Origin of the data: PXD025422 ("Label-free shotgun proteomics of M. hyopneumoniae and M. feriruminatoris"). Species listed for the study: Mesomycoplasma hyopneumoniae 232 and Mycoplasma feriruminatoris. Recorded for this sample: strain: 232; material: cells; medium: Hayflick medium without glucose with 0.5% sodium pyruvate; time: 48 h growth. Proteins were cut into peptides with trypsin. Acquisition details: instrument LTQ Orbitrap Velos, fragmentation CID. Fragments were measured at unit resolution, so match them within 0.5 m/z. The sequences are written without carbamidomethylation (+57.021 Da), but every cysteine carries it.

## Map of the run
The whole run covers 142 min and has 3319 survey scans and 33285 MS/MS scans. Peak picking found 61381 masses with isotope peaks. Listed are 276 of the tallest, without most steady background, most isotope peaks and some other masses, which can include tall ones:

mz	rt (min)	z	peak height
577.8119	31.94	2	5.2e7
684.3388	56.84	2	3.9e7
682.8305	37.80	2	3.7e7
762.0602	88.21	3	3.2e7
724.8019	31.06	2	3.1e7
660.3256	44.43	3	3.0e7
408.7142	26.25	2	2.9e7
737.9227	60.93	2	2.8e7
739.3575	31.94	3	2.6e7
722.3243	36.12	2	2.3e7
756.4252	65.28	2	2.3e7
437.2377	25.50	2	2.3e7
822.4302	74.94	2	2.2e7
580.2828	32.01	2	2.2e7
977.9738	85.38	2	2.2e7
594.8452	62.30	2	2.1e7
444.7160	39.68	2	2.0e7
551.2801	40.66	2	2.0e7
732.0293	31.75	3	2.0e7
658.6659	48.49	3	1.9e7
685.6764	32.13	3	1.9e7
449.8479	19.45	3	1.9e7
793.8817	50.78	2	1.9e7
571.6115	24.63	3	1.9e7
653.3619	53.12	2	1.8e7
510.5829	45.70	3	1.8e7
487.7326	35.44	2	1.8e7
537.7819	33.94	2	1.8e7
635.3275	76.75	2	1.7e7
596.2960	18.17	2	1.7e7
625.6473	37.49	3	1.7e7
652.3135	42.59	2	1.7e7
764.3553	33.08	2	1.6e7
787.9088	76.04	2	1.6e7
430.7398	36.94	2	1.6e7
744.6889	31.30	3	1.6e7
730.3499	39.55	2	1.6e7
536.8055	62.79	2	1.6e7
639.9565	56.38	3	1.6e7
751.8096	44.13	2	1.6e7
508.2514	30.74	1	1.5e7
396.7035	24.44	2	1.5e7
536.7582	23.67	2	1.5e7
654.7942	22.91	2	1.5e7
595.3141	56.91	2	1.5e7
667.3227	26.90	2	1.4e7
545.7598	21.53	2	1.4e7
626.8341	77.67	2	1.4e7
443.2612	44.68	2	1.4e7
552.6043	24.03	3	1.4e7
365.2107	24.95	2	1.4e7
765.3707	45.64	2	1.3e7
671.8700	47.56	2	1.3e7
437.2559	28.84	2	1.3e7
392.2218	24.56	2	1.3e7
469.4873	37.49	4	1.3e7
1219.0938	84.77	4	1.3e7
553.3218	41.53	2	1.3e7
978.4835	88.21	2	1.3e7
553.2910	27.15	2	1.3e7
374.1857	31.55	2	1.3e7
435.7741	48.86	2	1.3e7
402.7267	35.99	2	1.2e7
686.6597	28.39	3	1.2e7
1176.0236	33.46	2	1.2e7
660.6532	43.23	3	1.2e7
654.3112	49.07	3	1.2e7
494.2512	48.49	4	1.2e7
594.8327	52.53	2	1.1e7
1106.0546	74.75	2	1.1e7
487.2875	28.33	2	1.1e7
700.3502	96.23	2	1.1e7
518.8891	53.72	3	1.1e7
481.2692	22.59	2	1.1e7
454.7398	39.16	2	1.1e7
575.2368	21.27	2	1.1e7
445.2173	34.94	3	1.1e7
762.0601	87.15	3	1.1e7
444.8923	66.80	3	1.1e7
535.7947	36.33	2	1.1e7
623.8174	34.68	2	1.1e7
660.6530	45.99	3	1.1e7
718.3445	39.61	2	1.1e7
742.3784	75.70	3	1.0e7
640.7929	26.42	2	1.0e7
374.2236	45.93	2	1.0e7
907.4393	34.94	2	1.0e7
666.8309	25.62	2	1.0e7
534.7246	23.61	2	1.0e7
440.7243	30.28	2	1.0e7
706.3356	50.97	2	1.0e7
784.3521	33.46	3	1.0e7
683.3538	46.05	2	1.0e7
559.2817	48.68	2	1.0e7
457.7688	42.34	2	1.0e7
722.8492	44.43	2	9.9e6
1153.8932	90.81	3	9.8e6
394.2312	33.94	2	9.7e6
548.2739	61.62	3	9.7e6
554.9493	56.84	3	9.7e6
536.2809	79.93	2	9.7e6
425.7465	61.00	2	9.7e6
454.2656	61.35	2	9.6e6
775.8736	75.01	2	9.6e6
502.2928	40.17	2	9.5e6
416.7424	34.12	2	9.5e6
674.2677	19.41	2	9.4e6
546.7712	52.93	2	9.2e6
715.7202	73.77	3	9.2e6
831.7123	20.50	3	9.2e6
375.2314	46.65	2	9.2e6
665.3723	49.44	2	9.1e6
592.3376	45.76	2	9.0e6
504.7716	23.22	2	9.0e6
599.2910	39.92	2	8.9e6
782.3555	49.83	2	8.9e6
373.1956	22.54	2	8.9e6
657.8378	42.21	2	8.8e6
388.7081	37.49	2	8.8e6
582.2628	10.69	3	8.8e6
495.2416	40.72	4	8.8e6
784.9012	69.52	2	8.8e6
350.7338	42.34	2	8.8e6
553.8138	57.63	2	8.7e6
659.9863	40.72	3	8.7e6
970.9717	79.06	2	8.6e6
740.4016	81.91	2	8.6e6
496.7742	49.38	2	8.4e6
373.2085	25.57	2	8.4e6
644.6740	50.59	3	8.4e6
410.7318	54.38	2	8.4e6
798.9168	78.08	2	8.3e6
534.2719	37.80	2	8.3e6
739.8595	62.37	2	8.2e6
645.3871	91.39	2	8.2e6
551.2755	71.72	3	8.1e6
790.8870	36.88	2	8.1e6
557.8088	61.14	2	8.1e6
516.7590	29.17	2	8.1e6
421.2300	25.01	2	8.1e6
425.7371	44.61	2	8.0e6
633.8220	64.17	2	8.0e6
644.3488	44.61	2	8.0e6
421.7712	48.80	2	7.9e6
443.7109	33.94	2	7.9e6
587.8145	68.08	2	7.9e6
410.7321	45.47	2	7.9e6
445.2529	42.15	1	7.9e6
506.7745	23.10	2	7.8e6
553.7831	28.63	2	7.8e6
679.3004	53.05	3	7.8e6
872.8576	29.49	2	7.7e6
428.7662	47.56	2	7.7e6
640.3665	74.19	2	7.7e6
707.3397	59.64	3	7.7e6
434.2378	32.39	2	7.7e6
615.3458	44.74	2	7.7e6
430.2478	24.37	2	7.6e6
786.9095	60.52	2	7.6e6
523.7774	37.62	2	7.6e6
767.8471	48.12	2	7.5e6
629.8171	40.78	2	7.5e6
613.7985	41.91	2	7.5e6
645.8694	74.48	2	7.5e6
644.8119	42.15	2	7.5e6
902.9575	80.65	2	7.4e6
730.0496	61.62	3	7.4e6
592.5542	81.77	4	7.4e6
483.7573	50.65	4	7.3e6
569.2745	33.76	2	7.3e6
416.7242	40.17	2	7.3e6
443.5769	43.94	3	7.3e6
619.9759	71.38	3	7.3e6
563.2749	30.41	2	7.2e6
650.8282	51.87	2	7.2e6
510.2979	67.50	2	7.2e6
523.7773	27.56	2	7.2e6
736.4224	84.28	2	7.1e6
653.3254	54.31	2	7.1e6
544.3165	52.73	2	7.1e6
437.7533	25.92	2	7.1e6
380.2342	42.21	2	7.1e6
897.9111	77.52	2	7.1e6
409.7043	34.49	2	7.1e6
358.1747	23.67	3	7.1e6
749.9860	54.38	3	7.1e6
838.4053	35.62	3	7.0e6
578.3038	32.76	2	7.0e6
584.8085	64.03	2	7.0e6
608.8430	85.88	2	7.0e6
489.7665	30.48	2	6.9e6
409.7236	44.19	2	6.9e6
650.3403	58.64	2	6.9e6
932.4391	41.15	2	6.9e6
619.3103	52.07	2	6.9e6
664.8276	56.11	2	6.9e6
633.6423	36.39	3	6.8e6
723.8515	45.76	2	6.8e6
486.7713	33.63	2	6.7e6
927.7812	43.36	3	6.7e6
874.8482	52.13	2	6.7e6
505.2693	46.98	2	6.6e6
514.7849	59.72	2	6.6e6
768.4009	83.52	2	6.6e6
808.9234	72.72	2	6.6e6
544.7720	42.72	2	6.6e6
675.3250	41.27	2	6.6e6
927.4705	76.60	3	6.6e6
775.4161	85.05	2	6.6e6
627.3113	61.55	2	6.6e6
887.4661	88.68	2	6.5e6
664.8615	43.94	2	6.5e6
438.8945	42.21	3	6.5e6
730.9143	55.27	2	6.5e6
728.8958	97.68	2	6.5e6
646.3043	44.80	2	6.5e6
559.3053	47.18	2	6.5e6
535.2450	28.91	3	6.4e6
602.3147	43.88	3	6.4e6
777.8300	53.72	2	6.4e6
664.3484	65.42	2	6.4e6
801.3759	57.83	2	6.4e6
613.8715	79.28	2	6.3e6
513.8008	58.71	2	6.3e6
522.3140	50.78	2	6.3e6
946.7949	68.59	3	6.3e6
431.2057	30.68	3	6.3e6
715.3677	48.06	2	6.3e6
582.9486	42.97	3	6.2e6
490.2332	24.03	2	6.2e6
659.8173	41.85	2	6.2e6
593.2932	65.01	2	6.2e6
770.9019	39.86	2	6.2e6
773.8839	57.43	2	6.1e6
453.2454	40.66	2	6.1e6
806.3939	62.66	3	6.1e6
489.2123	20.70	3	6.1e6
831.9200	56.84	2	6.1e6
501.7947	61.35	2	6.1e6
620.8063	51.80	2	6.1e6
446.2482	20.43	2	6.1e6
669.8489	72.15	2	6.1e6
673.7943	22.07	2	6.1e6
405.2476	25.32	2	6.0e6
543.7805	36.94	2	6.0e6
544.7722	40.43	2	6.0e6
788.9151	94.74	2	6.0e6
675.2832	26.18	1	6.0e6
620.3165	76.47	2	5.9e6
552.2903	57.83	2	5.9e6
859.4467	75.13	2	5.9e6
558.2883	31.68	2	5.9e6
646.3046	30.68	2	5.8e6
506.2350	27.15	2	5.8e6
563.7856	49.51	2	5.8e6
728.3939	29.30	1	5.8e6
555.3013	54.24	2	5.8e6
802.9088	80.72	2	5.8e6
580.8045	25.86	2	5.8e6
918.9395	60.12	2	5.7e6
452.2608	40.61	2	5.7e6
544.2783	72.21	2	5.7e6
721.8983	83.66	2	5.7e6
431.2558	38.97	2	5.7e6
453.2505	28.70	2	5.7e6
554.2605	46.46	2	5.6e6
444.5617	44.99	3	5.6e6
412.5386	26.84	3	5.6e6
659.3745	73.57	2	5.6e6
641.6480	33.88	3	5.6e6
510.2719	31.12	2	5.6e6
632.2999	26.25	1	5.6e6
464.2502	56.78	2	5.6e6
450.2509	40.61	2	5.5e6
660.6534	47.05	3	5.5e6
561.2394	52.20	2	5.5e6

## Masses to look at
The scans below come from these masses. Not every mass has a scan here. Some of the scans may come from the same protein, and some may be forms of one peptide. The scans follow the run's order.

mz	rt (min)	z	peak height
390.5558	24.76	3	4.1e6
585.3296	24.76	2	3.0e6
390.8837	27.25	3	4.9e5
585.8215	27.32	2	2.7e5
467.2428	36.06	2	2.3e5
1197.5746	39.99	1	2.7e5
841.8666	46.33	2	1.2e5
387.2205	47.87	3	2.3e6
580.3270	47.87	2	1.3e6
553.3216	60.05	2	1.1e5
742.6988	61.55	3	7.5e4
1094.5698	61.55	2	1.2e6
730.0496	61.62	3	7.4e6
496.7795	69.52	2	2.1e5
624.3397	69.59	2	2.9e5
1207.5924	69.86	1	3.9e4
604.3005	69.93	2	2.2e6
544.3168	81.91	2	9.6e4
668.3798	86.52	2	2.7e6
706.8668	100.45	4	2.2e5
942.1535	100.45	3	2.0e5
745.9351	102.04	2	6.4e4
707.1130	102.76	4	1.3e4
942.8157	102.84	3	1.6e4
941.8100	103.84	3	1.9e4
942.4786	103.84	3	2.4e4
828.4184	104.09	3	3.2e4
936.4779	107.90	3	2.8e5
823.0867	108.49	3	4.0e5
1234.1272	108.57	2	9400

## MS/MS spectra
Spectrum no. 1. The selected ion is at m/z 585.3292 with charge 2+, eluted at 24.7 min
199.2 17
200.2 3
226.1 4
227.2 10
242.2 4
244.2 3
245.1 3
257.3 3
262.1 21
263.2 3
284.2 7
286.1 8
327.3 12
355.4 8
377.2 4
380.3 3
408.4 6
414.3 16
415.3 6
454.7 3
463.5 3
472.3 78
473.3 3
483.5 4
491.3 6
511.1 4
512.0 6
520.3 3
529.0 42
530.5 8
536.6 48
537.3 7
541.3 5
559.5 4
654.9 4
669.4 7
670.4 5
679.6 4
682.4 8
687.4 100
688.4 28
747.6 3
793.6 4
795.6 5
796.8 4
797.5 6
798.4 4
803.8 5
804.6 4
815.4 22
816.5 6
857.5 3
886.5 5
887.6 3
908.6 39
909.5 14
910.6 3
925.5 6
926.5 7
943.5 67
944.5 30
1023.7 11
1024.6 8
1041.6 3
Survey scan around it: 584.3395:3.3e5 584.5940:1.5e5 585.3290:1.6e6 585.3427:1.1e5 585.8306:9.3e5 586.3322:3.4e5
Match: LIGAKPVNDDK - 0.99
Annotated peaks: a2 at 199.2 | b2 at 227.2 | y2-H2O at 244.2 | y2 at 262.1 | b3 at 284.2 | a4 at 327.3 | b4 at 355.4 | y3 at 377.2 | y9(2+) at 472.3 | b5 at 483.5 | y4 at 491.3 | y10(2+) at 529.0 | y6-H2O at 669.4 | b7 at 679.6 | y6 at 687.4 | y6 13C at 688.4 | b8 at 793.6 | y7-H2O at 797.5 | y7 at 815.4 | y7 13C at 816.5 | y8 at 886.5 | y8 13C at 887.6 | b9 at 908.6 | b9 13C at 909.5 | y9-H2O at 925.5 | y9-NH3 at 926.5 | y9 at 943.5 | y9 13C at 944.5 | b10 at 1023.7 | b10 13C at 1024.6

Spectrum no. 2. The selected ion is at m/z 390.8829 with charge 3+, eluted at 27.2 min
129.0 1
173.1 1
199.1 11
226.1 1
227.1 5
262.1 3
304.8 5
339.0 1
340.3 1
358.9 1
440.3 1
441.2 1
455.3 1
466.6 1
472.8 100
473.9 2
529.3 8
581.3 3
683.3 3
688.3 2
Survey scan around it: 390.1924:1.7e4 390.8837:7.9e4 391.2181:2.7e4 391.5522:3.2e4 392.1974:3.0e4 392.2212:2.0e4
Against scan 1, this peptide measures about 0.98 Da heavier. The peaks in common include that scan's b2, y2, y9(2+) and y10(2+).
Match: LIGAKPVN[Deamidated]DDK - 0.95
Annotated peaks: a2 at 199.1 | b2 at 227.1 | y2 at 262.1 | y9(2+) at 472.8 | y10(2+) at 529.3 | y6 at 688.3

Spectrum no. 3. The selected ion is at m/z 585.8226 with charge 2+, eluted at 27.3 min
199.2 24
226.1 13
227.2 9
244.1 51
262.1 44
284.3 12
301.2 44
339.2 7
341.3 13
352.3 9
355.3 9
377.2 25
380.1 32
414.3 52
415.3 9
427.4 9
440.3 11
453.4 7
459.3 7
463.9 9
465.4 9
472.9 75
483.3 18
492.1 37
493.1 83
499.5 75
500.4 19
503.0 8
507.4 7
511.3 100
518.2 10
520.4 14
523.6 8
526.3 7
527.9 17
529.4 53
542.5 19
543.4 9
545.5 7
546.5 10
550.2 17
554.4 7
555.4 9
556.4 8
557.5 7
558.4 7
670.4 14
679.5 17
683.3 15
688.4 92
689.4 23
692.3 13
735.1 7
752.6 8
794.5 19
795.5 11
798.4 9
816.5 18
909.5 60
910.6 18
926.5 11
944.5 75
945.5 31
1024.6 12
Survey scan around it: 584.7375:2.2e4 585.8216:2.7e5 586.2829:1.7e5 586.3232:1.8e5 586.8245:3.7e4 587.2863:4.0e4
Same neutral mass as scan 2, in a different charge state and at about the same time. Shared peaks include scan 2's b2, y2, y6, y9(2+) and y10(2+).
Match: LIGAKPVN[Deamidated]DDK - 0.99
Annotated peaks: a2 at 199.2 | b2 at 227.2 | y2-H2O at 244.1 | y2 at 262.1 | b3 at 284.3 | b4 at 355.3 | y3 at 377.2 | b5-H2O at 465.4 | y9(2+) at 472.9 | b5 at 483.3 | y4 at 492.1 | y10(2+) at 529.4 | b7 at 679.5 | y6 at 688.4 | y6 13C at 689.4 | b8 at 794.5 | b8 13C at 795.5 | y7-H2O at 798.4 | y7 at 816.5 | b9 at 909.5 | b9 13C at 910.6 | y9 at 944.5 | y9 13C at 945.5 | b10 at 1024.6

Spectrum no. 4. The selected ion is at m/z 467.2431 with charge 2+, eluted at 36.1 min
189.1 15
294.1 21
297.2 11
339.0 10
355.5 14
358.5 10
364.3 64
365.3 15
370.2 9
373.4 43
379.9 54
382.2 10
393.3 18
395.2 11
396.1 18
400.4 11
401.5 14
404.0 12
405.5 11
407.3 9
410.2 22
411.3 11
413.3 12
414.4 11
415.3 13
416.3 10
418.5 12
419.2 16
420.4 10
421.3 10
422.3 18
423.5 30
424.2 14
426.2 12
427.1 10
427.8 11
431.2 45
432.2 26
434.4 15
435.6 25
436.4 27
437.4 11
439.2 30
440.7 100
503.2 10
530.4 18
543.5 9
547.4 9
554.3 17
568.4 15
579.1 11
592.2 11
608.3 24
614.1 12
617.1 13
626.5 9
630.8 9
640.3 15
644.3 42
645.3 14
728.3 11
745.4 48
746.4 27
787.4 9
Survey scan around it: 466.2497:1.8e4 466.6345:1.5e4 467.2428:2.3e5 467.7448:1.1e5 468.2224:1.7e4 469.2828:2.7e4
Match: STTNVHFK - 0.99
Annotated peaks: b2 at 189.1 | y2 at 294.1 | y6(2+) at 373.4 | y3 at 431.2 | b5 at 503.2 | y4 at 530.4 | b6 at 640.3 | y5 at 644.3 | y5 13C at 645.3 | y6 at 745.4 | y6 13C at 746.4 | b7 at 787.4

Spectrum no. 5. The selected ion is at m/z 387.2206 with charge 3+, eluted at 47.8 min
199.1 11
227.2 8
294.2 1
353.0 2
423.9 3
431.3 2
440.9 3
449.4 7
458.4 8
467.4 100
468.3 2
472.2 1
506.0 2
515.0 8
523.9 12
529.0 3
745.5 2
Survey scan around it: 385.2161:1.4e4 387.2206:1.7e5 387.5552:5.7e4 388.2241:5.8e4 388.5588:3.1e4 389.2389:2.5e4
Match: LLSTTNVHFK - 0.99
Annotated peaks: a2 at 199.1 | b2 at 227.2 | y7(2+) at 423.9 | y3 at 431.3 | y8-H2O(2+) at 458.4 | y8(2+) at 467.4 | y9-H2O(2+) at 515.0 | y9(2+) at 523.9 | y6 at 745.5

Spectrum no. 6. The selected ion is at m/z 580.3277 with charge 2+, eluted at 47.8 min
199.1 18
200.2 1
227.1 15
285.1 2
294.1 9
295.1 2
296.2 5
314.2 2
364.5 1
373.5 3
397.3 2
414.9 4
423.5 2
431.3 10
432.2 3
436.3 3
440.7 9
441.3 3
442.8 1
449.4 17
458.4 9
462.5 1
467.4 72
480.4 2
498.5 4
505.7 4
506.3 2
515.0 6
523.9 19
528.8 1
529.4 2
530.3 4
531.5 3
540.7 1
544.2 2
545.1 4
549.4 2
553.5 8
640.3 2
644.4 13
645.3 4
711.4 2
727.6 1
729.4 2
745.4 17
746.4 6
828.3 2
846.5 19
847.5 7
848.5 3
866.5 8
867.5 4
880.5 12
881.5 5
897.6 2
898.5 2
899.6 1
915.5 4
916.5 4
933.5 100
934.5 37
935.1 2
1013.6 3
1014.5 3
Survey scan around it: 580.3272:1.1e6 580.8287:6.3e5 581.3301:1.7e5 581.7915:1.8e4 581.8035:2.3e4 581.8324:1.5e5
Same neutral mass as scan 5, at another charge and at about the same time. Shared peaks include that scan's b2, y3, y6, y8(2+) and y9(2+).
Match: LLSTTNVHFK - 0.99
Annotated peaks: a2 at 199.1 | b2 at 227.1 | y2 at 294.1 | b3-H2O at 296.2 | b3 at 314.2 | b4-H2O at 397.3 | y3 at 431.3 | y3 13C at 432.2 | y8-H2O(2+) at 458.4 | y8(2+) at 467.4 | y9(2+) at 523.9 | y4 at 530.3 | y5 at 644.4 | y5 13C at 645.3 | b7-H2O at 711.4 | b7 at 729.4 | y6 at 745.4 | y6 13C at 746.4 | y7 at 846.5 | y7 13C at 847.5 | b8 at 866.5 | b8 13C at 867.5 | y8-H2O at 915.5 | y8 at 933.5 | y8 13C at 934.5 | b9 at 1013.6

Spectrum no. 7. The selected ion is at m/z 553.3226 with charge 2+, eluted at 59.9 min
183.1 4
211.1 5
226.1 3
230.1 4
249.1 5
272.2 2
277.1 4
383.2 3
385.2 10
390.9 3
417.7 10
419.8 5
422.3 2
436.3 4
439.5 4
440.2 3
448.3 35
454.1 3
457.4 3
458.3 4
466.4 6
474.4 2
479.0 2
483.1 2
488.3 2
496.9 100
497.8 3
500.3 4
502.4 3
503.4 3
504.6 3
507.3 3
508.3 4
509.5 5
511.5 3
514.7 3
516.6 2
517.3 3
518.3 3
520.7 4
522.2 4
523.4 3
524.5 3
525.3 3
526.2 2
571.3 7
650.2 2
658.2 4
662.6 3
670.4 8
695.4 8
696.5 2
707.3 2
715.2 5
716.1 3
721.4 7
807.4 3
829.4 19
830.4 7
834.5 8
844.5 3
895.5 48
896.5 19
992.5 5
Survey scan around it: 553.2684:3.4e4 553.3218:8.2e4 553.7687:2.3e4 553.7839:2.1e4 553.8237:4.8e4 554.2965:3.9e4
Match: LPPQVADLPR - 0.99
Annotated peaks: a2 at 183.1 | b2 at 211.1 | y2 at 272.2 | y3 at 385.2 | b4 at 436.3 | y8(2+) at 448.3 | y9(2+) at 496.9 | y4 at 500.3 | a5 at 507.3 | b5-H2O at 517.3 | b5-NH3 at 518.3 | y5 at 571.3 | y6 at 670.4 | b7 at 721.4 | b8 at 834.5 | y8 at 895.5 | y8 13C at 896.5 | y9 at 992.5

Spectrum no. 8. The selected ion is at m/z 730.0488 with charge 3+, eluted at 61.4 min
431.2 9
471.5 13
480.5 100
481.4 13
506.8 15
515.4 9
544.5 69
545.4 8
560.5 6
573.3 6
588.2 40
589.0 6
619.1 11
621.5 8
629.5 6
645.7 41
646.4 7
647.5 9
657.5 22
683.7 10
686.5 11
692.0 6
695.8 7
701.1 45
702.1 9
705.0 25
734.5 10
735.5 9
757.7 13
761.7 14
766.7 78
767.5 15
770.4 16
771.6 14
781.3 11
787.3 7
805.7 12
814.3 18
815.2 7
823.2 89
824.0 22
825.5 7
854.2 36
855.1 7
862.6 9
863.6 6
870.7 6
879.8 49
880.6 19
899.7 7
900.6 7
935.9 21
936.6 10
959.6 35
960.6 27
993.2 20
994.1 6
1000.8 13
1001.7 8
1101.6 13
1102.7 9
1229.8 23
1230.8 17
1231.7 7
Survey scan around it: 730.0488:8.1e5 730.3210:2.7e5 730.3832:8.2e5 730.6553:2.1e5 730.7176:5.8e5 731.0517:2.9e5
Match: STEIILLEDSKPGASSSPQTK - 0.99
Annotated peaks: b4 at 431.2 | y10-H2O(2+) at 471.5 | y10(2+) at 480.5 | y11(2+) or b5 at 544.5 | y5 at 560.5 | y12(2+) at 588.2 | y13(2+) at 645.7 | y6 at 647.5 | b6 at 657.5 | y14-H2O(2+) or y20(3+) at 701.1 | y7 at 734.5 | y15-H2O(2+) at 757.7 | y15(2+) at 766.7 | b7 at 770.4 | y16(2+) at 823.2 | y9 at 862.6 | y9 13C at 863.6 | y17-H2O(2+) at 870.7 | y17(2+) at 879.8 | b8 at 899.7 | y10 at 959.6 | y10 13C at 960.6 | y19(2+) at 1000.8 | b10 at 1101.6 | b10 13C at 1102.7 | b11 at 1229.8 | b11 13C at 1230.8

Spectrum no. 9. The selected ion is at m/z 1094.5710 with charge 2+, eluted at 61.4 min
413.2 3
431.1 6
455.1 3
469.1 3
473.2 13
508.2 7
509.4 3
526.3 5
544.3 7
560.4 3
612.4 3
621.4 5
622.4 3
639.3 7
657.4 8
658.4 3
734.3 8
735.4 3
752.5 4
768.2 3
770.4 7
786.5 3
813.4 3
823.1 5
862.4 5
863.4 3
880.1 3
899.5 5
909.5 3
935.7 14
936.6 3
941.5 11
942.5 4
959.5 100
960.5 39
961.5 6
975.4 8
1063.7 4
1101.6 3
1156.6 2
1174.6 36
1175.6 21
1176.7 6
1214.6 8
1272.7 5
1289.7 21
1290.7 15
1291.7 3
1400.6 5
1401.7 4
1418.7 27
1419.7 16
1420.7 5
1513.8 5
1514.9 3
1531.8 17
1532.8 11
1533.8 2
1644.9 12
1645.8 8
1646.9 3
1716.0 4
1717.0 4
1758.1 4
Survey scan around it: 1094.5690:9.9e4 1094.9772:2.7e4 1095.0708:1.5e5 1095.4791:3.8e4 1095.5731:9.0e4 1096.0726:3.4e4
Same neutral mass as scan 8, in a different charge state and at about the same time. The peaks in common include that scan's b7, b8, b10, y5, y7, y9, y10 and y16(2+).
Match: STEIILLEDSKPGASSSPQTK - 0.99
Annotated peaks: b4-H2O at 413.2 | b4 at 431.1 | y4 at 473.2 | b5-H2O at 526.3 | b5 at 544.3 | y5 at 560.4 | b6-H2O at 639.3 | b6 at 657.4 | b6 13C at 658.4 | y7 at 734.3 | y7 13C at 735.4 | b7-H2O at 752.5 | b7 at 770.4 | y16(2+) at 823.1 | y9 at 862.4 | y9 13C at 863.4 | b8 at 899.5 | y10-H2O at 941.5 | y10 at 959.5 | y10 13C at 960.5 | b10 at 1101.6 | y12-H2O at 1156.6 | y12 at 1174.6 | y12 13C at 1175.6 | y13-NH3 at 1272.7 | y13 at 1289.7 | y13 13C at 1290.7 | y14-H2O at 1400.6 | y14 at 1418.7 | y14 13C at 1419.7 | y15 at 1531.8 | y15 13C at 1532.8 | y16 at 1644.9 | y16 13C at 1645.8 | b17 at 1716.0 | b17 13C at 1717.0

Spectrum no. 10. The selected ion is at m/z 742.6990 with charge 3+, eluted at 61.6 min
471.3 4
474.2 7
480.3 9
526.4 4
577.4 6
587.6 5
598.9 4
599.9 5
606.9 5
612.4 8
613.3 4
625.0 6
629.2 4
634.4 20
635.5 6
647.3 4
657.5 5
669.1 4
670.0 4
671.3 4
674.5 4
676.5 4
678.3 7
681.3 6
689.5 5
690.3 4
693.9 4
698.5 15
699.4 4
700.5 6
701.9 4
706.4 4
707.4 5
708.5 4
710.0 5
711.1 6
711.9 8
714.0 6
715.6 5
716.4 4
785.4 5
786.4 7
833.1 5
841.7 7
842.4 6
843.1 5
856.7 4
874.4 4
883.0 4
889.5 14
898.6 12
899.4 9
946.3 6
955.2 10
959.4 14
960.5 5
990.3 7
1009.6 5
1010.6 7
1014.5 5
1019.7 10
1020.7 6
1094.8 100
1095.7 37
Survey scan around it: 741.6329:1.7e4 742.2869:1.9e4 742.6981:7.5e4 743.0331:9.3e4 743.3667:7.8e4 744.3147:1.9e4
Compared with scan 8, this peptide measures about 37.95 Da heavier. Shared peaks include scan 8's y6, y10 and y10(2+). Shifted by that mass, divided by the ion's charge: that scan's y17(2+) to 898.6, y19(2+) to 1019.7.
Match: STEIILLEDSKPGASSSPQTK, carrying a calcium ion in place of two protons (+37.947 Da) at an undetermined site - 0.90
Annotated peaks: y10(2+) at 480.3 | b11(2+) at 634.4 | y6 at 647.3 | y17-H2O(2+) at 889.5 | y17(2+) at 898.6 | y18(2+) at 955.2 | y10 at 959.4 | y10 13C at 960.5 | y19(2+) at 1019.7

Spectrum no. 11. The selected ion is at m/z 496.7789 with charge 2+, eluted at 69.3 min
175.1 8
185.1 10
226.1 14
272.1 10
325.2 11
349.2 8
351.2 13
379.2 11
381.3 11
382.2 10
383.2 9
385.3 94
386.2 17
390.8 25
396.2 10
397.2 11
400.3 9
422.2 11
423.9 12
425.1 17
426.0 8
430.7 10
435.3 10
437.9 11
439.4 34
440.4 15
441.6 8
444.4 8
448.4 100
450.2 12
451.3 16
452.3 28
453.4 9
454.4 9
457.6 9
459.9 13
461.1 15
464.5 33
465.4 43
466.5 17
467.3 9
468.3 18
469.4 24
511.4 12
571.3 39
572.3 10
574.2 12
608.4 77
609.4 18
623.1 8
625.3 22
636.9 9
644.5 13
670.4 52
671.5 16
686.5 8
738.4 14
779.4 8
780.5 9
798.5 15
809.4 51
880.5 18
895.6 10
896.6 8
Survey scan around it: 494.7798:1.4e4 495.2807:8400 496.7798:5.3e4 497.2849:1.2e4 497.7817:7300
Relative to scan 7, the neutral mass is about 113.09 Da lighter. The peaks in common include scan 7's y2, y3, y5, y6, y8 and y8(2+). Moved by the same mass: that scan's b7 to 608.4 (b6 here).
Match: PPQVADLPR - 0.99
Annotated peaks: y1 at 175.1 | y2 at 272.1 | y3 at 385.3 | y3 13C at 386.2 | b4 at 422.2 | y8-H2O(2+) at 439.4 | y8(2+) at 448.4 | y5 at 571.3 | y5 13C at 572.3 | b6 at 608.4 | b6 13C at 609.4 | y6 at 670.4 | y6 13C at 671.5 | y7-H2O at 780.5 | y7 at 798.5 | y8 at 895.6

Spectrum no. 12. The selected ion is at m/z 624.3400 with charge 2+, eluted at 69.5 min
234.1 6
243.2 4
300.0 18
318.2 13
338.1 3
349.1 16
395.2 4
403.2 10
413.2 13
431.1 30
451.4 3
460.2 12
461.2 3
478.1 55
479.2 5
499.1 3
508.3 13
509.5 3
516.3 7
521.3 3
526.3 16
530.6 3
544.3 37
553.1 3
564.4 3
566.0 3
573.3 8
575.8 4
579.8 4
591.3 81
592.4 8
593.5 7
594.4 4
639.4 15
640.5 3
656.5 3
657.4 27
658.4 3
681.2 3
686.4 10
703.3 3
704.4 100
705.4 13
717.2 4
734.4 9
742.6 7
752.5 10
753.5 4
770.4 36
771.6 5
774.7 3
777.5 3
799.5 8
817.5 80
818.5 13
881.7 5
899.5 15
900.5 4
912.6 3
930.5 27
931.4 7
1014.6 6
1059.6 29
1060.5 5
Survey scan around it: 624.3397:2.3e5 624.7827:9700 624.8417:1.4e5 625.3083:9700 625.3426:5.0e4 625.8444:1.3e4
Relative to scan 8, this peptide measures about 940.46 Da lighter. The peaks in common include that scan's b4, b6, b7 and b8.
Match: STEIILLEDSK - 0.99
Annotated peaks: y2 at 234.1 | b3-H2O at 300.0 | b3 at 318.2 | y3 at 349.1 | a4 at 403.2 | b4-H2O at 413.2 | b4 at 431.1 | y4-H2O at 460.2 | y4 at 478.1 | y4 13C at 479.2 | a5 at 516.3 | b5-H2O at 526.3 | b5 at 544.3 | y5-H2O at 573.3 | y5 at 591.3 | y5 13C at 592.4 | b6-H2O at 639.4 | b6-H2O 13C at 640.5 | b6 at 657.4 | b6 13C at 658.4 | y6-H2O at 686.4 | y6 at 704.4 | y6 13C at 705.4 | b7-H2O at 752.5 | b7-H2O 13C at 753.5 | b7 at 770.4 | b7 13C at 771.6 | y7-H2O at 799.5 | y7 at 817.5 | y7 13C at 818.5 | b8 at 899.5 | b8 13C at 900.5 | y8-H2O at 912.6 | y8 at 930.5 | y8 13C at 931.4 | b9 at 1014.6 | y9 at 1059.6 | y9 13C at 1060.5

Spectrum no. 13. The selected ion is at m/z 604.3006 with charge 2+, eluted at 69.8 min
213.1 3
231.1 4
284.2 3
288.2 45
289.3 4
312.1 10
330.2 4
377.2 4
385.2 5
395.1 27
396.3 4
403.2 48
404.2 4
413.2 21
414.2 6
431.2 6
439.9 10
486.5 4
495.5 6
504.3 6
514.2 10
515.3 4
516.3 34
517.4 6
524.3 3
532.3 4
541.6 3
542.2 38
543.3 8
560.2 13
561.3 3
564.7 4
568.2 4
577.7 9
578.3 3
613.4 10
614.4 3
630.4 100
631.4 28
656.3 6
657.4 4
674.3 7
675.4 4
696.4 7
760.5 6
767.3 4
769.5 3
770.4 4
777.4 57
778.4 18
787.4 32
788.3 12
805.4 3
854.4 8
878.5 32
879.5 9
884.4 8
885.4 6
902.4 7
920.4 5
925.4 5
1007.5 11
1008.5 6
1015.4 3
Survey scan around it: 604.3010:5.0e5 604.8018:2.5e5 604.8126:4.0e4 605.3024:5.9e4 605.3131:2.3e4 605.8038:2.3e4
Match: EAETFNLDIR - 0.99
Annotated peaks: y2 at 288.2 | b3-H2O at 312.1 | b3 at 330.2 | y3-H2O at 385.2 | y3 at 403.2 | y3 13C at 404.2 | b4-H2O at 413.2 | b4 at 431.2 | y7(2+) at 439.9 | y8(2+) at 504.3 | y4 at 516.3 | y4 13C at 517.4 | b5-H2O at 560.2 | b5-H2O 13C at 561.3 | b5 at 578.3 | y5-NH3 at 613.4 | y5-NH3 13C at 614.4 | y5 at 630.4 | y5 13C at 631.4 | b6-H2O at 674.3 | y6-NH3 at 760.5 | y6 at 777.4 | y6 13C at 778.4 | b7-H2O at 787.4 | b7 at 805.4 | y7 at 878.5 | y7 13C at 879.5 | b8-H2O at 902.4 | b8 at 920.4 | y8 at 1007.5 | y8 13C at 1008.5 | b9-H2O at 1015.4

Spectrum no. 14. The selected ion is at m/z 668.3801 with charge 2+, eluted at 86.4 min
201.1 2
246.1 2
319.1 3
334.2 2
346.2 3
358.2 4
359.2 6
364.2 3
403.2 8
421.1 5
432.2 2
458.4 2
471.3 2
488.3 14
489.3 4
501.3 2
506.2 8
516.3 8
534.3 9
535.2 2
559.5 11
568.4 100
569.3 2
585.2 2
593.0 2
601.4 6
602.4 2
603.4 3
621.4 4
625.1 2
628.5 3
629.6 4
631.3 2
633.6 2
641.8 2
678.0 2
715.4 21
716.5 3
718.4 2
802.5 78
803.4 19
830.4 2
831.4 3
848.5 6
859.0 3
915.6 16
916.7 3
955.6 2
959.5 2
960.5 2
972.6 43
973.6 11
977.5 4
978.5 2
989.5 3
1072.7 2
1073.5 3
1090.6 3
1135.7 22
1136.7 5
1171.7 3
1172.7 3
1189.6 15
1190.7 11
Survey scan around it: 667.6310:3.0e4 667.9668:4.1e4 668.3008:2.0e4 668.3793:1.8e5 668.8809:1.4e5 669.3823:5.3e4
Match: SLYGLSNLELVK - 0.99
Annotated peaks: b2 at 201.1 | y2 at 246.1 | b3-H2O at 346.2 | y6(2+) at 358.2 | y3 at 359.2 | b3 at 364.2 | b4-H2O at 403.2 | b4 at 421.1 | y4 at 488.3 | y4 13C at 489.3 | a5 at 506.2 | b5-H2O at 516.3 | b5 at 534.3 | b5 13C at 535.2 | y10-H2O(2+) at 559.5 | y10(2+) at 568.4 | y5 at 601.4 | y5 13C at 602.4 | b6-H2O at 603.4 | b6 at 621.4 | y11(2+) at 625.1 | y6 at 715.4 | y6 13C at 716.5 | b7-NH3 at 718.4 | y7 at 802.5 | y7 13C at 803.4 | b8-H2O at 830.4 | b8-NH3 at 831.4 | b8 at 848.5 | y8 at 915.6 | y8 13C at 916.7 | b9-H2O at 959.5 | y9 at 972.6 | y9 13C at 973.6 | b9 at 977.5 | b9 13C at 978.5 | b10-NH3 at 1073.5 | b10 at 1090.6 | y10 at 1135.7 | y10 13C at 1136.7 | b11-H2O at 1171.7 | b11 at 1189.6 | b11 13C at 1190.7

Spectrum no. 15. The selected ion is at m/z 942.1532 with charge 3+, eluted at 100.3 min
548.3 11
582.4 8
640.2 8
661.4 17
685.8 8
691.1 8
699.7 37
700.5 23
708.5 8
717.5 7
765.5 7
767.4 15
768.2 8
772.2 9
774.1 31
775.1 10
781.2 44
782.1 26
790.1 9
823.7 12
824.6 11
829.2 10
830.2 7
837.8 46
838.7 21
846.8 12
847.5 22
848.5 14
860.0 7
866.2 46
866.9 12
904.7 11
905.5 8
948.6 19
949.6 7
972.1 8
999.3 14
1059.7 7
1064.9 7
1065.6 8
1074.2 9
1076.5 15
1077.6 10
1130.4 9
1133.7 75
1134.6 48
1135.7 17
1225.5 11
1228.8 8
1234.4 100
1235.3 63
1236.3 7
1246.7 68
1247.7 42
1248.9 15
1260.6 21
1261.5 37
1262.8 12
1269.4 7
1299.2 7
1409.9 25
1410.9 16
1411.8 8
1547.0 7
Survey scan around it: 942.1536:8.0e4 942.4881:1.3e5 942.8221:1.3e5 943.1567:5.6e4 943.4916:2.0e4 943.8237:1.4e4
Match: QTKPNQIEPLEHYLGQTWLMEIR - 0.99
Annotated peaks: y4 at 548.3 | b11(2+) at 640.2 | y5 at 661.4 | b12-H2O(2+) at 699.7 | b12(2+) at 708.5 | y12(2+) at 774.1 | b13-H2O(2+) at 781.2 | b13(2+) at 790.1 | b14(2+) or b21(3+) at 846.8 | y6 at 847.5 | y6 13C at 848.5 | y21(3+) or b15-H2O(2+) at 866.2 | y7 at 948.6 | y7 13C at 949.6 | y16-H2O(2+) at 999.3 | y8-NH3 at 1059.7 | y17(2+) at 1064.9 | y8 at 1076.5 | y8 13C at 1077.6 | y9 at 1133.7 | y9 13C at 1134.6 | y10-H2O at 1228.8 | y20(2+) at 1234.4 | y10 at 1246.7 | y10 13C at 1247.7 | b21(2+) at 1269.4 | y11 at 1409.9 | y11 13C at 1410.9 | y12 at 1547.0

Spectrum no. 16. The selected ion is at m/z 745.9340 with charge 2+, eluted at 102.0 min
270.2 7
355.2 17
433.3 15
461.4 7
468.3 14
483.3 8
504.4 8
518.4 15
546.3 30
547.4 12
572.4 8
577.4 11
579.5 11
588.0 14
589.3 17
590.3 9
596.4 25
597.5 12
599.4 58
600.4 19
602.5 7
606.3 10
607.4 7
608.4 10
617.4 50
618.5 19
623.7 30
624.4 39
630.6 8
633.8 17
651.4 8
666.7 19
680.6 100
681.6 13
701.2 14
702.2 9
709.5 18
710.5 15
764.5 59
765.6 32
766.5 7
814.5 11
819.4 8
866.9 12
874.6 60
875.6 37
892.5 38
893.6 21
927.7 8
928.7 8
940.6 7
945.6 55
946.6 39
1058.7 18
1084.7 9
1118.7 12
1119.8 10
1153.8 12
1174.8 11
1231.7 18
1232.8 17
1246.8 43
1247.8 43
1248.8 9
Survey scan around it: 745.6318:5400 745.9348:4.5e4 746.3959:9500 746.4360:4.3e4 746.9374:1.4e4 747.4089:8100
Match: GVLYLAFKPEQIL - 0.99
Annotated peaks: b3 at 270.2 | y3-H2O or y6-H2O(2+) at 355.2 | b4 at 433.3 | a5 at 518.4 | b5 at 546.3 | b5 13C at 547.4 | y5 at 599.4 | y5 13C at 600.4 | y10-H2O(2+) at 602.5 | b6 at 617.4 | b6 13C at 618.5 | b12(2+) at 680.6 | y6-H2O at 709.5 | b7 at 764.5 | b7 13C at 765.6 | y7 at 874.6 | y7 13C at 875.6 | b8 at 892.5 | b8 13C at 893.6 | y8-H2O at 927.7 | y8 at 945.6 | y8 13C at 946.6 | y9 at 1058.7 | b10 at 1118.7 | b10 13C at 1119.8 | b11 at 1246.8

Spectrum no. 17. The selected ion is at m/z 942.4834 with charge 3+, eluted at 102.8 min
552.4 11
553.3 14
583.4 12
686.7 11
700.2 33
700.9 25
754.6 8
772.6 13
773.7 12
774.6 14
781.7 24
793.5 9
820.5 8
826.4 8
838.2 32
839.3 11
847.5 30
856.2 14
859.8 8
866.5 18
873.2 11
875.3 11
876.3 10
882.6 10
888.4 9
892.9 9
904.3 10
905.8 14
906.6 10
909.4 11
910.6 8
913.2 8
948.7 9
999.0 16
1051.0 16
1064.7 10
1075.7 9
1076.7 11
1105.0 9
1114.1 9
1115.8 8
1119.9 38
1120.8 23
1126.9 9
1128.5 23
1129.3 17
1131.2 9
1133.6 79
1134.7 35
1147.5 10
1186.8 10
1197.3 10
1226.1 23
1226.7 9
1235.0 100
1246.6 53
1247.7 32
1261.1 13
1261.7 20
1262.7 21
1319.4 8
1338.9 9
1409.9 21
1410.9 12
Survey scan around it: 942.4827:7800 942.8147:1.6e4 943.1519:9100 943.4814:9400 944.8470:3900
Against scan 15, this peptide measures about 0.99 Da heavier. Recurring here: scan 15's y6, y8, y9, y10, y11 and y17(2+).
Match: QTKPN[Deamidated]QIEPLEHYLGQTWLMEIR - 0.80
Annotated peaks: b5-H2O at 552.4 | b12-H2O(2+) at 700.2 | b7-H2O at 793.5 | b14-H2O(2+) or y13(2+) at 838.2 | y6 at 847.5 | y17(2+) at 1064.7 | y8 at 1076.7 | y18(2+) at 1128.5 | y9 at 1133.6 | y9 13C at 1134.7 | y20(2+) at 1235.0 | y10 at 1246.6 | y10 13C at 1247.7 | y11 at 1409.9 | y11 13C at 1410.9

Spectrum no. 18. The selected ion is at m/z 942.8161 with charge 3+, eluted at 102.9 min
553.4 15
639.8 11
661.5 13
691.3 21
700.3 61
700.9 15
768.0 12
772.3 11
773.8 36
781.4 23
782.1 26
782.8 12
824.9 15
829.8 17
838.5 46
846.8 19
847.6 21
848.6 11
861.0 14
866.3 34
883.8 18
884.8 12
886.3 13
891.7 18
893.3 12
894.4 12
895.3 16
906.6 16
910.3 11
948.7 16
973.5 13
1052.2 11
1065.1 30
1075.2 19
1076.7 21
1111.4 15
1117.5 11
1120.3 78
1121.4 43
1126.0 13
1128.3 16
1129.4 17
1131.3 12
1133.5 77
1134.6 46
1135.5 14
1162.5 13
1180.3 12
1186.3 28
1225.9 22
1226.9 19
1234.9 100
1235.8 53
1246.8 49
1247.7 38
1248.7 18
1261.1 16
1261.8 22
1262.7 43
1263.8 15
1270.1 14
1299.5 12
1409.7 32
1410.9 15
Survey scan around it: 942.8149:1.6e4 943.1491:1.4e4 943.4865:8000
Match: QTKPNQIEPLEHYLGQ[Deamidated]TWLMEIR selected as M+1 - 0.50; Q[Deamidated]TKPNQIEPLEHYLGQTWLMEIR selected as M+1 - 0.20; Q[Deamidated]TKPN[Deamidated]QIEPLEHYLGQTWLMEIR - 0.05
Annotated peaks under the best match: b11(2+) at 639.8 | y5 at 661.5 | b14(2+) at 846.8 | y6 at 847.6 | y6 13C at 848.6 | y21(3+) or b15-H2O(2+) at 866.3 | y7 at 948.7 | y17(2+) at 1065.1 | y18(2+) at 1129.4 | y19(2+) at 1186.3 | y20(2+) at 1234.9

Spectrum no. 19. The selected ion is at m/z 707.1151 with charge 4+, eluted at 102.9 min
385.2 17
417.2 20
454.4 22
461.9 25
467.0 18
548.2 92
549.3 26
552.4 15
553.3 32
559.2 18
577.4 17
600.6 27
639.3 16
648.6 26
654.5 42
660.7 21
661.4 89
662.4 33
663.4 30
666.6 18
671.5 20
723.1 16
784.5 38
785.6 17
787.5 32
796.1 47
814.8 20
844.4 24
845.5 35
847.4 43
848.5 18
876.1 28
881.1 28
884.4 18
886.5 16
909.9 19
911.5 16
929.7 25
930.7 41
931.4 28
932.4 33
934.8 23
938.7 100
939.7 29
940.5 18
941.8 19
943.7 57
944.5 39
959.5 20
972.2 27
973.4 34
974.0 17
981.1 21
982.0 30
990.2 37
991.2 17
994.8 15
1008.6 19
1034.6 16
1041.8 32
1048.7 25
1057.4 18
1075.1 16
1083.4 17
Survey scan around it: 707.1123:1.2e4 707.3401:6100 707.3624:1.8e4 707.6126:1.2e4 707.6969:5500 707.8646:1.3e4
Match: QTKPN[Deamidated]QIEPLEHYLGQTWLMEIR - 0.45; QTKPNQIEPLEHYLGQTWLMEIR selected as M+1 - 0.15; QTKPNQ[Deamidated]IEPLEHYLGQTWLMEIR - 0.10; Q[Deamidated]TKPNQIEPLEHYLGQTWLMEIR - 0.10
Annotated peaks under the best match: y3 at 417.2 | y4 at 548.2 | y4 13C at 549.3 | y5 at 661.4 | y5 13C at 662.4 | y6 at 847.4 | y6 13C at 848.5 | y15(2+) at 943.7 | b17(2+) at 990.2

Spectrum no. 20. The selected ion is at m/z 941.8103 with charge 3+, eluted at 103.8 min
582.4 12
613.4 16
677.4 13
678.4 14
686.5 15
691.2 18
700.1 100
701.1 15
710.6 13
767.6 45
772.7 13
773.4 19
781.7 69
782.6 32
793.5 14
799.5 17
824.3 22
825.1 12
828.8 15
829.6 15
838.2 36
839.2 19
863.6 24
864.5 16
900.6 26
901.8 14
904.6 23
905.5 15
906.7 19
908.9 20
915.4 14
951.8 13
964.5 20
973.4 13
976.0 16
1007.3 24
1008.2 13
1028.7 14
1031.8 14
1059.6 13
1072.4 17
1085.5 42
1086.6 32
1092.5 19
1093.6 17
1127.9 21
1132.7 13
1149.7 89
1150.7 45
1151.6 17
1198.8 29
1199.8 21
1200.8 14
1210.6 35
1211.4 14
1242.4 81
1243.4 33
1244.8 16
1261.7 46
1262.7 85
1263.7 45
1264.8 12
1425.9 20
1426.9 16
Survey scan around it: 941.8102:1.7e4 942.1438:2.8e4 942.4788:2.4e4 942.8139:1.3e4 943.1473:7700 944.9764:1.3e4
Match: [Gln->pyro-Glu]-QTKPNQIEPLEHYLGQTWLM[Oxidation]EIR - 0.99
Annotated peaks: y5 at 677.4 | b12-H2O(2+) at 691.2 | b12(2+) at 700.1 | b13(2+) at 781.7 | b7 at 793.5 | b14(2+) at 838.2 | y6 at 863.6 | y6 13C at 864.5 | b8-H2O at 904.6 | b8-H2O 13C at 905.5 | y15(2+) at 951.8 | y7 at 964.5 | y8 at 1092.5 | b10 at 1132.7 | y9 at 1149.7 | y9 13C at 1150.7 | y20(2+) at 1242.4 | y10-H2O or b11-NH3 at 1244.8 | b11 at 1261.7 | y10 at 1262.7 | y10 13C at 1263.7 | y11 at 1425.9 | y11 13C at 1426.9

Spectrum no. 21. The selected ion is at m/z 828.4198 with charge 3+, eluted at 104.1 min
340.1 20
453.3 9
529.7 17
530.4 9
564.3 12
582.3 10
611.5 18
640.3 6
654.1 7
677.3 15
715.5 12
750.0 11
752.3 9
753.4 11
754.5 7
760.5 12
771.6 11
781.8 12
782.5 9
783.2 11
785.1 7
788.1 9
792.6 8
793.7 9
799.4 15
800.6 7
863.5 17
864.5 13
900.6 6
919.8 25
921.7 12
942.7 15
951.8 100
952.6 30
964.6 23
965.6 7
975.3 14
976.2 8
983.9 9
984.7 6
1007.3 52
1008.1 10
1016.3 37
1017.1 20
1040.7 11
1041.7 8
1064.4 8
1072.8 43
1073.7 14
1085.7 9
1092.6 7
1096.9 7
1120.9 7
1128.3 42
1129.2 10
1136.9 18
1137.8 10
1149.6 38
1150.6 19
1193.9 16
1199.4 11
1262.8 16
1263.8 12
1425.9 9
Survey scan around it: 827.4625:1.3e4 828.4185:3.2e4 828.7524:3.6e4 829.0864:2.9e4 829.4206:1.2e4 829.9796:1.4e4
Compared with scan 20, this peptide measures about 340.17 Da lighter. The peaks in common include that scan's y5, y6, y7, y8, y9, y10, y11 and y15(2+). Shifted by that mass, divided by the ion's charge: that scan's b7 to 453.3 (b4 here), b10 to 792.6 (b7 here), b11 to 921.7 (b8 here), b12(2+) to 529.7 (b9(2+) here), b13(2+) to 611.5 (b10(2+) here).
Match: PNQIEPLEHYLGQTWLM[Oxidation]EIR - 0.99
Annotated peaks: b3 at 340.1 | b4 at 453.3 | b9(2+) at 529.7 | y4 at 564.3 | b5 at 582.3 | b10(2+) at 611.5 | y5 at 677.3 | y17(3+) at 715.5 | b13(2+) at 760.5 | y12(2+) at 781.8 | b7 at 792.6 | y6 at 863.5 | b8 at 921.7 | y15(2+) at 951.8 | y7 at 964.6 | y7 13C at 965.6 | y16-H2O(2+) at 1007.3 | y16(2+) at 1016.3 | y17(2+) at 1072.8 | y8 at 1092.6 | y18(2+) at 1136.9 | y9 at 1149.6 | y9 13C at 1150.6 | y19(2+) at 1193.9 | y10 at 1262.8 | y10 13C at 1263.8 | y11 at 1425.9

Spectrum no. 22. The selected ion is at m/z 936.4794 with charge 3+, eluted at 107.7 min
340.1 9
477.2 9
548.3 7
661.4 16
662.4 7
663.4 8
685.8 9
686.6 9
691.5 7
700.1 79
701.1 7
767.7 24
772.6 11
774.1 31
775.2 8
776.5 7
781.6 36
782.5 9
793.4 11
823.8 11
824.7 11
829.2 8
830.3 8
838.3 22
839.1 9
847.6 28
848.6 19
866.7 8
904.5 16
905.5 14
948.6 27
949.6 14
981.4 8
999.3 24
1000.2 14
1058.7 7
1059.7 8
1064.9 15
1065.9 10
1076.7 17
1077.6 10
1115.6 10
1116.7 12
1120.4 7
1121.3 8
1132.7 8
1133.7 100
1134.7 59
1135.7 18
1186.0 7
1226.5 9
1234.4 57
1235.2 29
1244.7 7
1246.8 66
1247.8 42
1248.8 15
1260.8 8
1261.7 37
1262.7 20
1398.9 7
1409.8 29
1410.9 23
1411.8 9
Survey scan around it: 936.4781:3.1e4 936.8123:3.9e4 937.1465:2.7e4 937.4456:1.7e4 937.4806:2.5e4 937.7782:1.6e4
Against scan 20, the neutral mass is about 15.99 Da lighter. Shared peaks include that scan's b7, b10, b11, b12(2+) and b13(2+). Moved by the same mass: that scan's y5 to 661.4, y6 to 847.6, y7 to 948.6, y8 to 1076.7, y9 to 1133.7.
Match: [Gln->pyro-Glu]-QTKPNQIEPLEHYLGQTWLMEIR - 0.99
Annotated peaks: y4 at 548.3 | y5 at 661.4 | b6-NH3 at 663.4 | b12(2+) at 700.1 | b13-H2O(2+) at 772.6 | y12(2+) at 774.1 | b7-NH3 at 776.5 | b13(2+) at 781.6 | b7 at 793.4 | b14(2+) or y13(2+) at 838.3 | y6 at 847.6 | y6 13C at 848.6 | b15(2+) at 866.7 | b8-H2O at 904.5 | y7 at 948.6 | y7 13C at 949.6 | b17(2+) at 981.4 | y16-H2O(2+) at 999.3 | y8-H2O at 1058.7 | y8-NH3 at 1059.7 | y17(2+) at 1064.9 | y8 at 1076.7 | y8 13C at 1077.6 | b10-NH3 or y9-H2O at 1115.6 | y9-NH3 at 1116.7 | b10 at 1132.7 | y9 at 1133.7 | y9 13C at 1134.7 | y19(2+) at 1186.0 | y20(2+) at 1234.4 | b11-NH3 at 1244.7 | y10 at 1246.8 | y10 13C at 1247.8 | b21(2+) at 1260.8 | b11 at 1261.7 | b11 13C at 1262.7 | b12 at 1398.9 | y11 at 1409.8 | y11 13C at 1410.9

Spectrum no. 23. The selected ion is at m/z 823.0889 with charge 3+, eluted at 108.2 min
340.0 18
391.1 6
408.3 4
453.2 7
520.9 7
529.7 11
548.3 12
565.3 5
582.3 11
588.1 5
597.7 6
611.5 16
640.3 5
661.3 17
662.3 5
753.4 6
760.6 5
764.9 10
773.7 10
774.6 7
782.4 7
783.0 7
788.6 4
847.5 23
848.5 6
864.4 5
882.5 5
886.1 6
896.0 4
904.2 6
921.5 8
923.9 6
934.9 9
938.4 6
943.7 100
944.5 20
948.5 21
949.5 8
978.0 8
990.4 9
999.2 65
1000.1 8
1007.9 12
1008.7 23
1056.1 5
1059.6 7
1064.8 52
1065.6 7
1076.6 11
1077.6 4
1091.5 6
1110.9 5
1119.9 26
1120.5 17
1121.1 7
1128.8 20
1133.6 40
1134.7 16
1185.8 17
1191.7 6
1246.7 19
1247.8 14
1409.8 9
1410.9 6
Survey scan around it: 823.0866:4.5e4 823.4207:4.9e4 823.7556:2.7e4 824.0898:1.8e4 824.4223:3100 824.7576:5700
Against scan 21, this peptide measures about 15.99 Da lighter. Recurring here: scan 21's b3, b4, b5, b8, b10(2+) and b13(2+). Shifted by that mass: scan 21's y4 to 548.3, y5 to 661.3, y6 to 847.5, y7 to 948.5, y8 to 1076.6.
Match: PNQIEPLEHYLGQTWLMEIR - 0.99
Annotated peaks: b3 at 340.0 | b4 at 453.2 | y4 at 548.3 | b5-NH3 at 565.3 | b5 at 582.3 | b10(2+) at 611.5 | y5 at 661.3 | b13(2+) at 760.6 | y12-H2O(2+) at 764.9 | y12(2+) at 773.7 | y6 at 847.5 | y6 13C at 848.5 | b8 at 921.5 | y15(2+) at 943.7 | y7 at 948.5 | y7 13C at 949.5 | y16-H2O(2+) at 999.2 | y16(2+) at 1007.9 | y8-NH3 at 1059.6 | y17(2+) at 1064.8 | y8 at 1076.6 | y8 13C at 1077.6 | y18(2+) at 1128.8 | y9 at 1133.6 | y9 13C at 1134.7 | y19(2+) at 1185.8 | y10 at 1246.7 | y10 13C at 1247.8 | y11 at 1409.8 | y11 13C at 1410.9

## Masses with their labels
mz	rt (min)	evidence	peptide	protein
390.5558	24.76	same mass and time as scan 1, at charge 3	LIGAKPVNDDK	p110
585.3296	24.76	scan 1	LIGAKPVNDDK	p110
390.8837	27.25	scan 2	LIGAKPVN[Deamidated]DDK	p110
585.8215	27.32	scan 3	LIGAKPVN[Deamidated]DDK	p110
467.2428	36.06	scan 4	STTNVHFK	p110
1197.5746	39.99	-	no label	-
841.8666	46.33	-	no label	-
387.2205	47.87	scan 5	LLSTTNVHFK	p110
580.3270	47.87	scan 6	LLSTTNVHFK	p110
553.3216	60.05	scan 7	LPPQVADLPR	p110
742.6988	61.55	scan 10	STEIILLEDSKPGASSSPQTK and a calcium ion in place of two protons (+37.947 Da), position not fixed by the fragments	p110
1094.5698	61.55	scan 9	STEIILLEDSKPGASSSPQTK	p110
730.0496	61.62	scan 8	STEIILLEDSKPGASSSPQTK	p110
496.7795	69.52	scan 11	PPQVADLPR	p110
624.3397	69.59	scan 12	STEIILLEDSK	p110
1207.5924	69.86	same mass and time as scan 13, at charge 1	EAETFNLDIR	p110
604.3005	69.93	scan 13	EAETFNLDIR	p110
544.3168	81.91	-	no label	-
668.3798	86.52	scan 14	SLYGLSNLELVK	p110
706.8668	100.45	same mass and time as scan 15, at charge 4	QTKPNQIEPLEHYLGQTWLMEIR	p110
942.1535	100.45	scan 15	QTKPNQIEPLEHYLGQTWLMEIR	p110
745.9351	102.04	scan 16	GVLYLAFKPEQIL	p110
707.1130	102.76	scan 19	QTKPN[Deamidated]QIEPLEHYLGQTWLMEIR (only a guess)	p110, if the peptide is right
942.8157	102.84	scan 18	QTKPNQIEPLEHYLGQ[Deamidated]TWLMEIR selected as M+1 (only a guess)	p110, if the peptide is right
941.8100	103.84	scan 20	[Gln->pyro-Glu]-QTKPNQIEPLEHYLGQTWLM[Oxidation]EIR	p110
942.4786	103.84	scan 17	QTKPN[Deamidated]QIEPLEHYLGQTWLMEIR (uncertain)	p110, if the peptide is right
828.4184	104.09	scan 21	PNQIEPLEHYLGQTWLM[Oxidation]EIR	p110
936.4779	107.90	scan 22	[Gln->pyro-Glu]-QTKPNQIEPLEHYLGQTWLMEIR	p110
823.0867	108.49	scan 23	PNQIEPLEHYLGQTWLMEIR	p110
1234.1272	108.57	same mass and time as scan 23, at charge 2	PNQIEPLEHYLGQTWLMEIR	p110

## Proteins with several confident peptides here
- Scans 1, 2, 3, 4, 5, 6, 7, 8, 9, 10, 11, 12, 13, 14, 15, 16, 20, 21, 22 and 23: 12 peptides of P110 membrane protein (p110, Q600G1, Mesomycoplasma hyopneumoniae). These scans cover residues 1154-1166, 1181-1202, 1215-1225, 1227-1236, 1239-1259 and 1266-1298 of its 1410 residues. Scans 17, 18 and 19 may belong here too.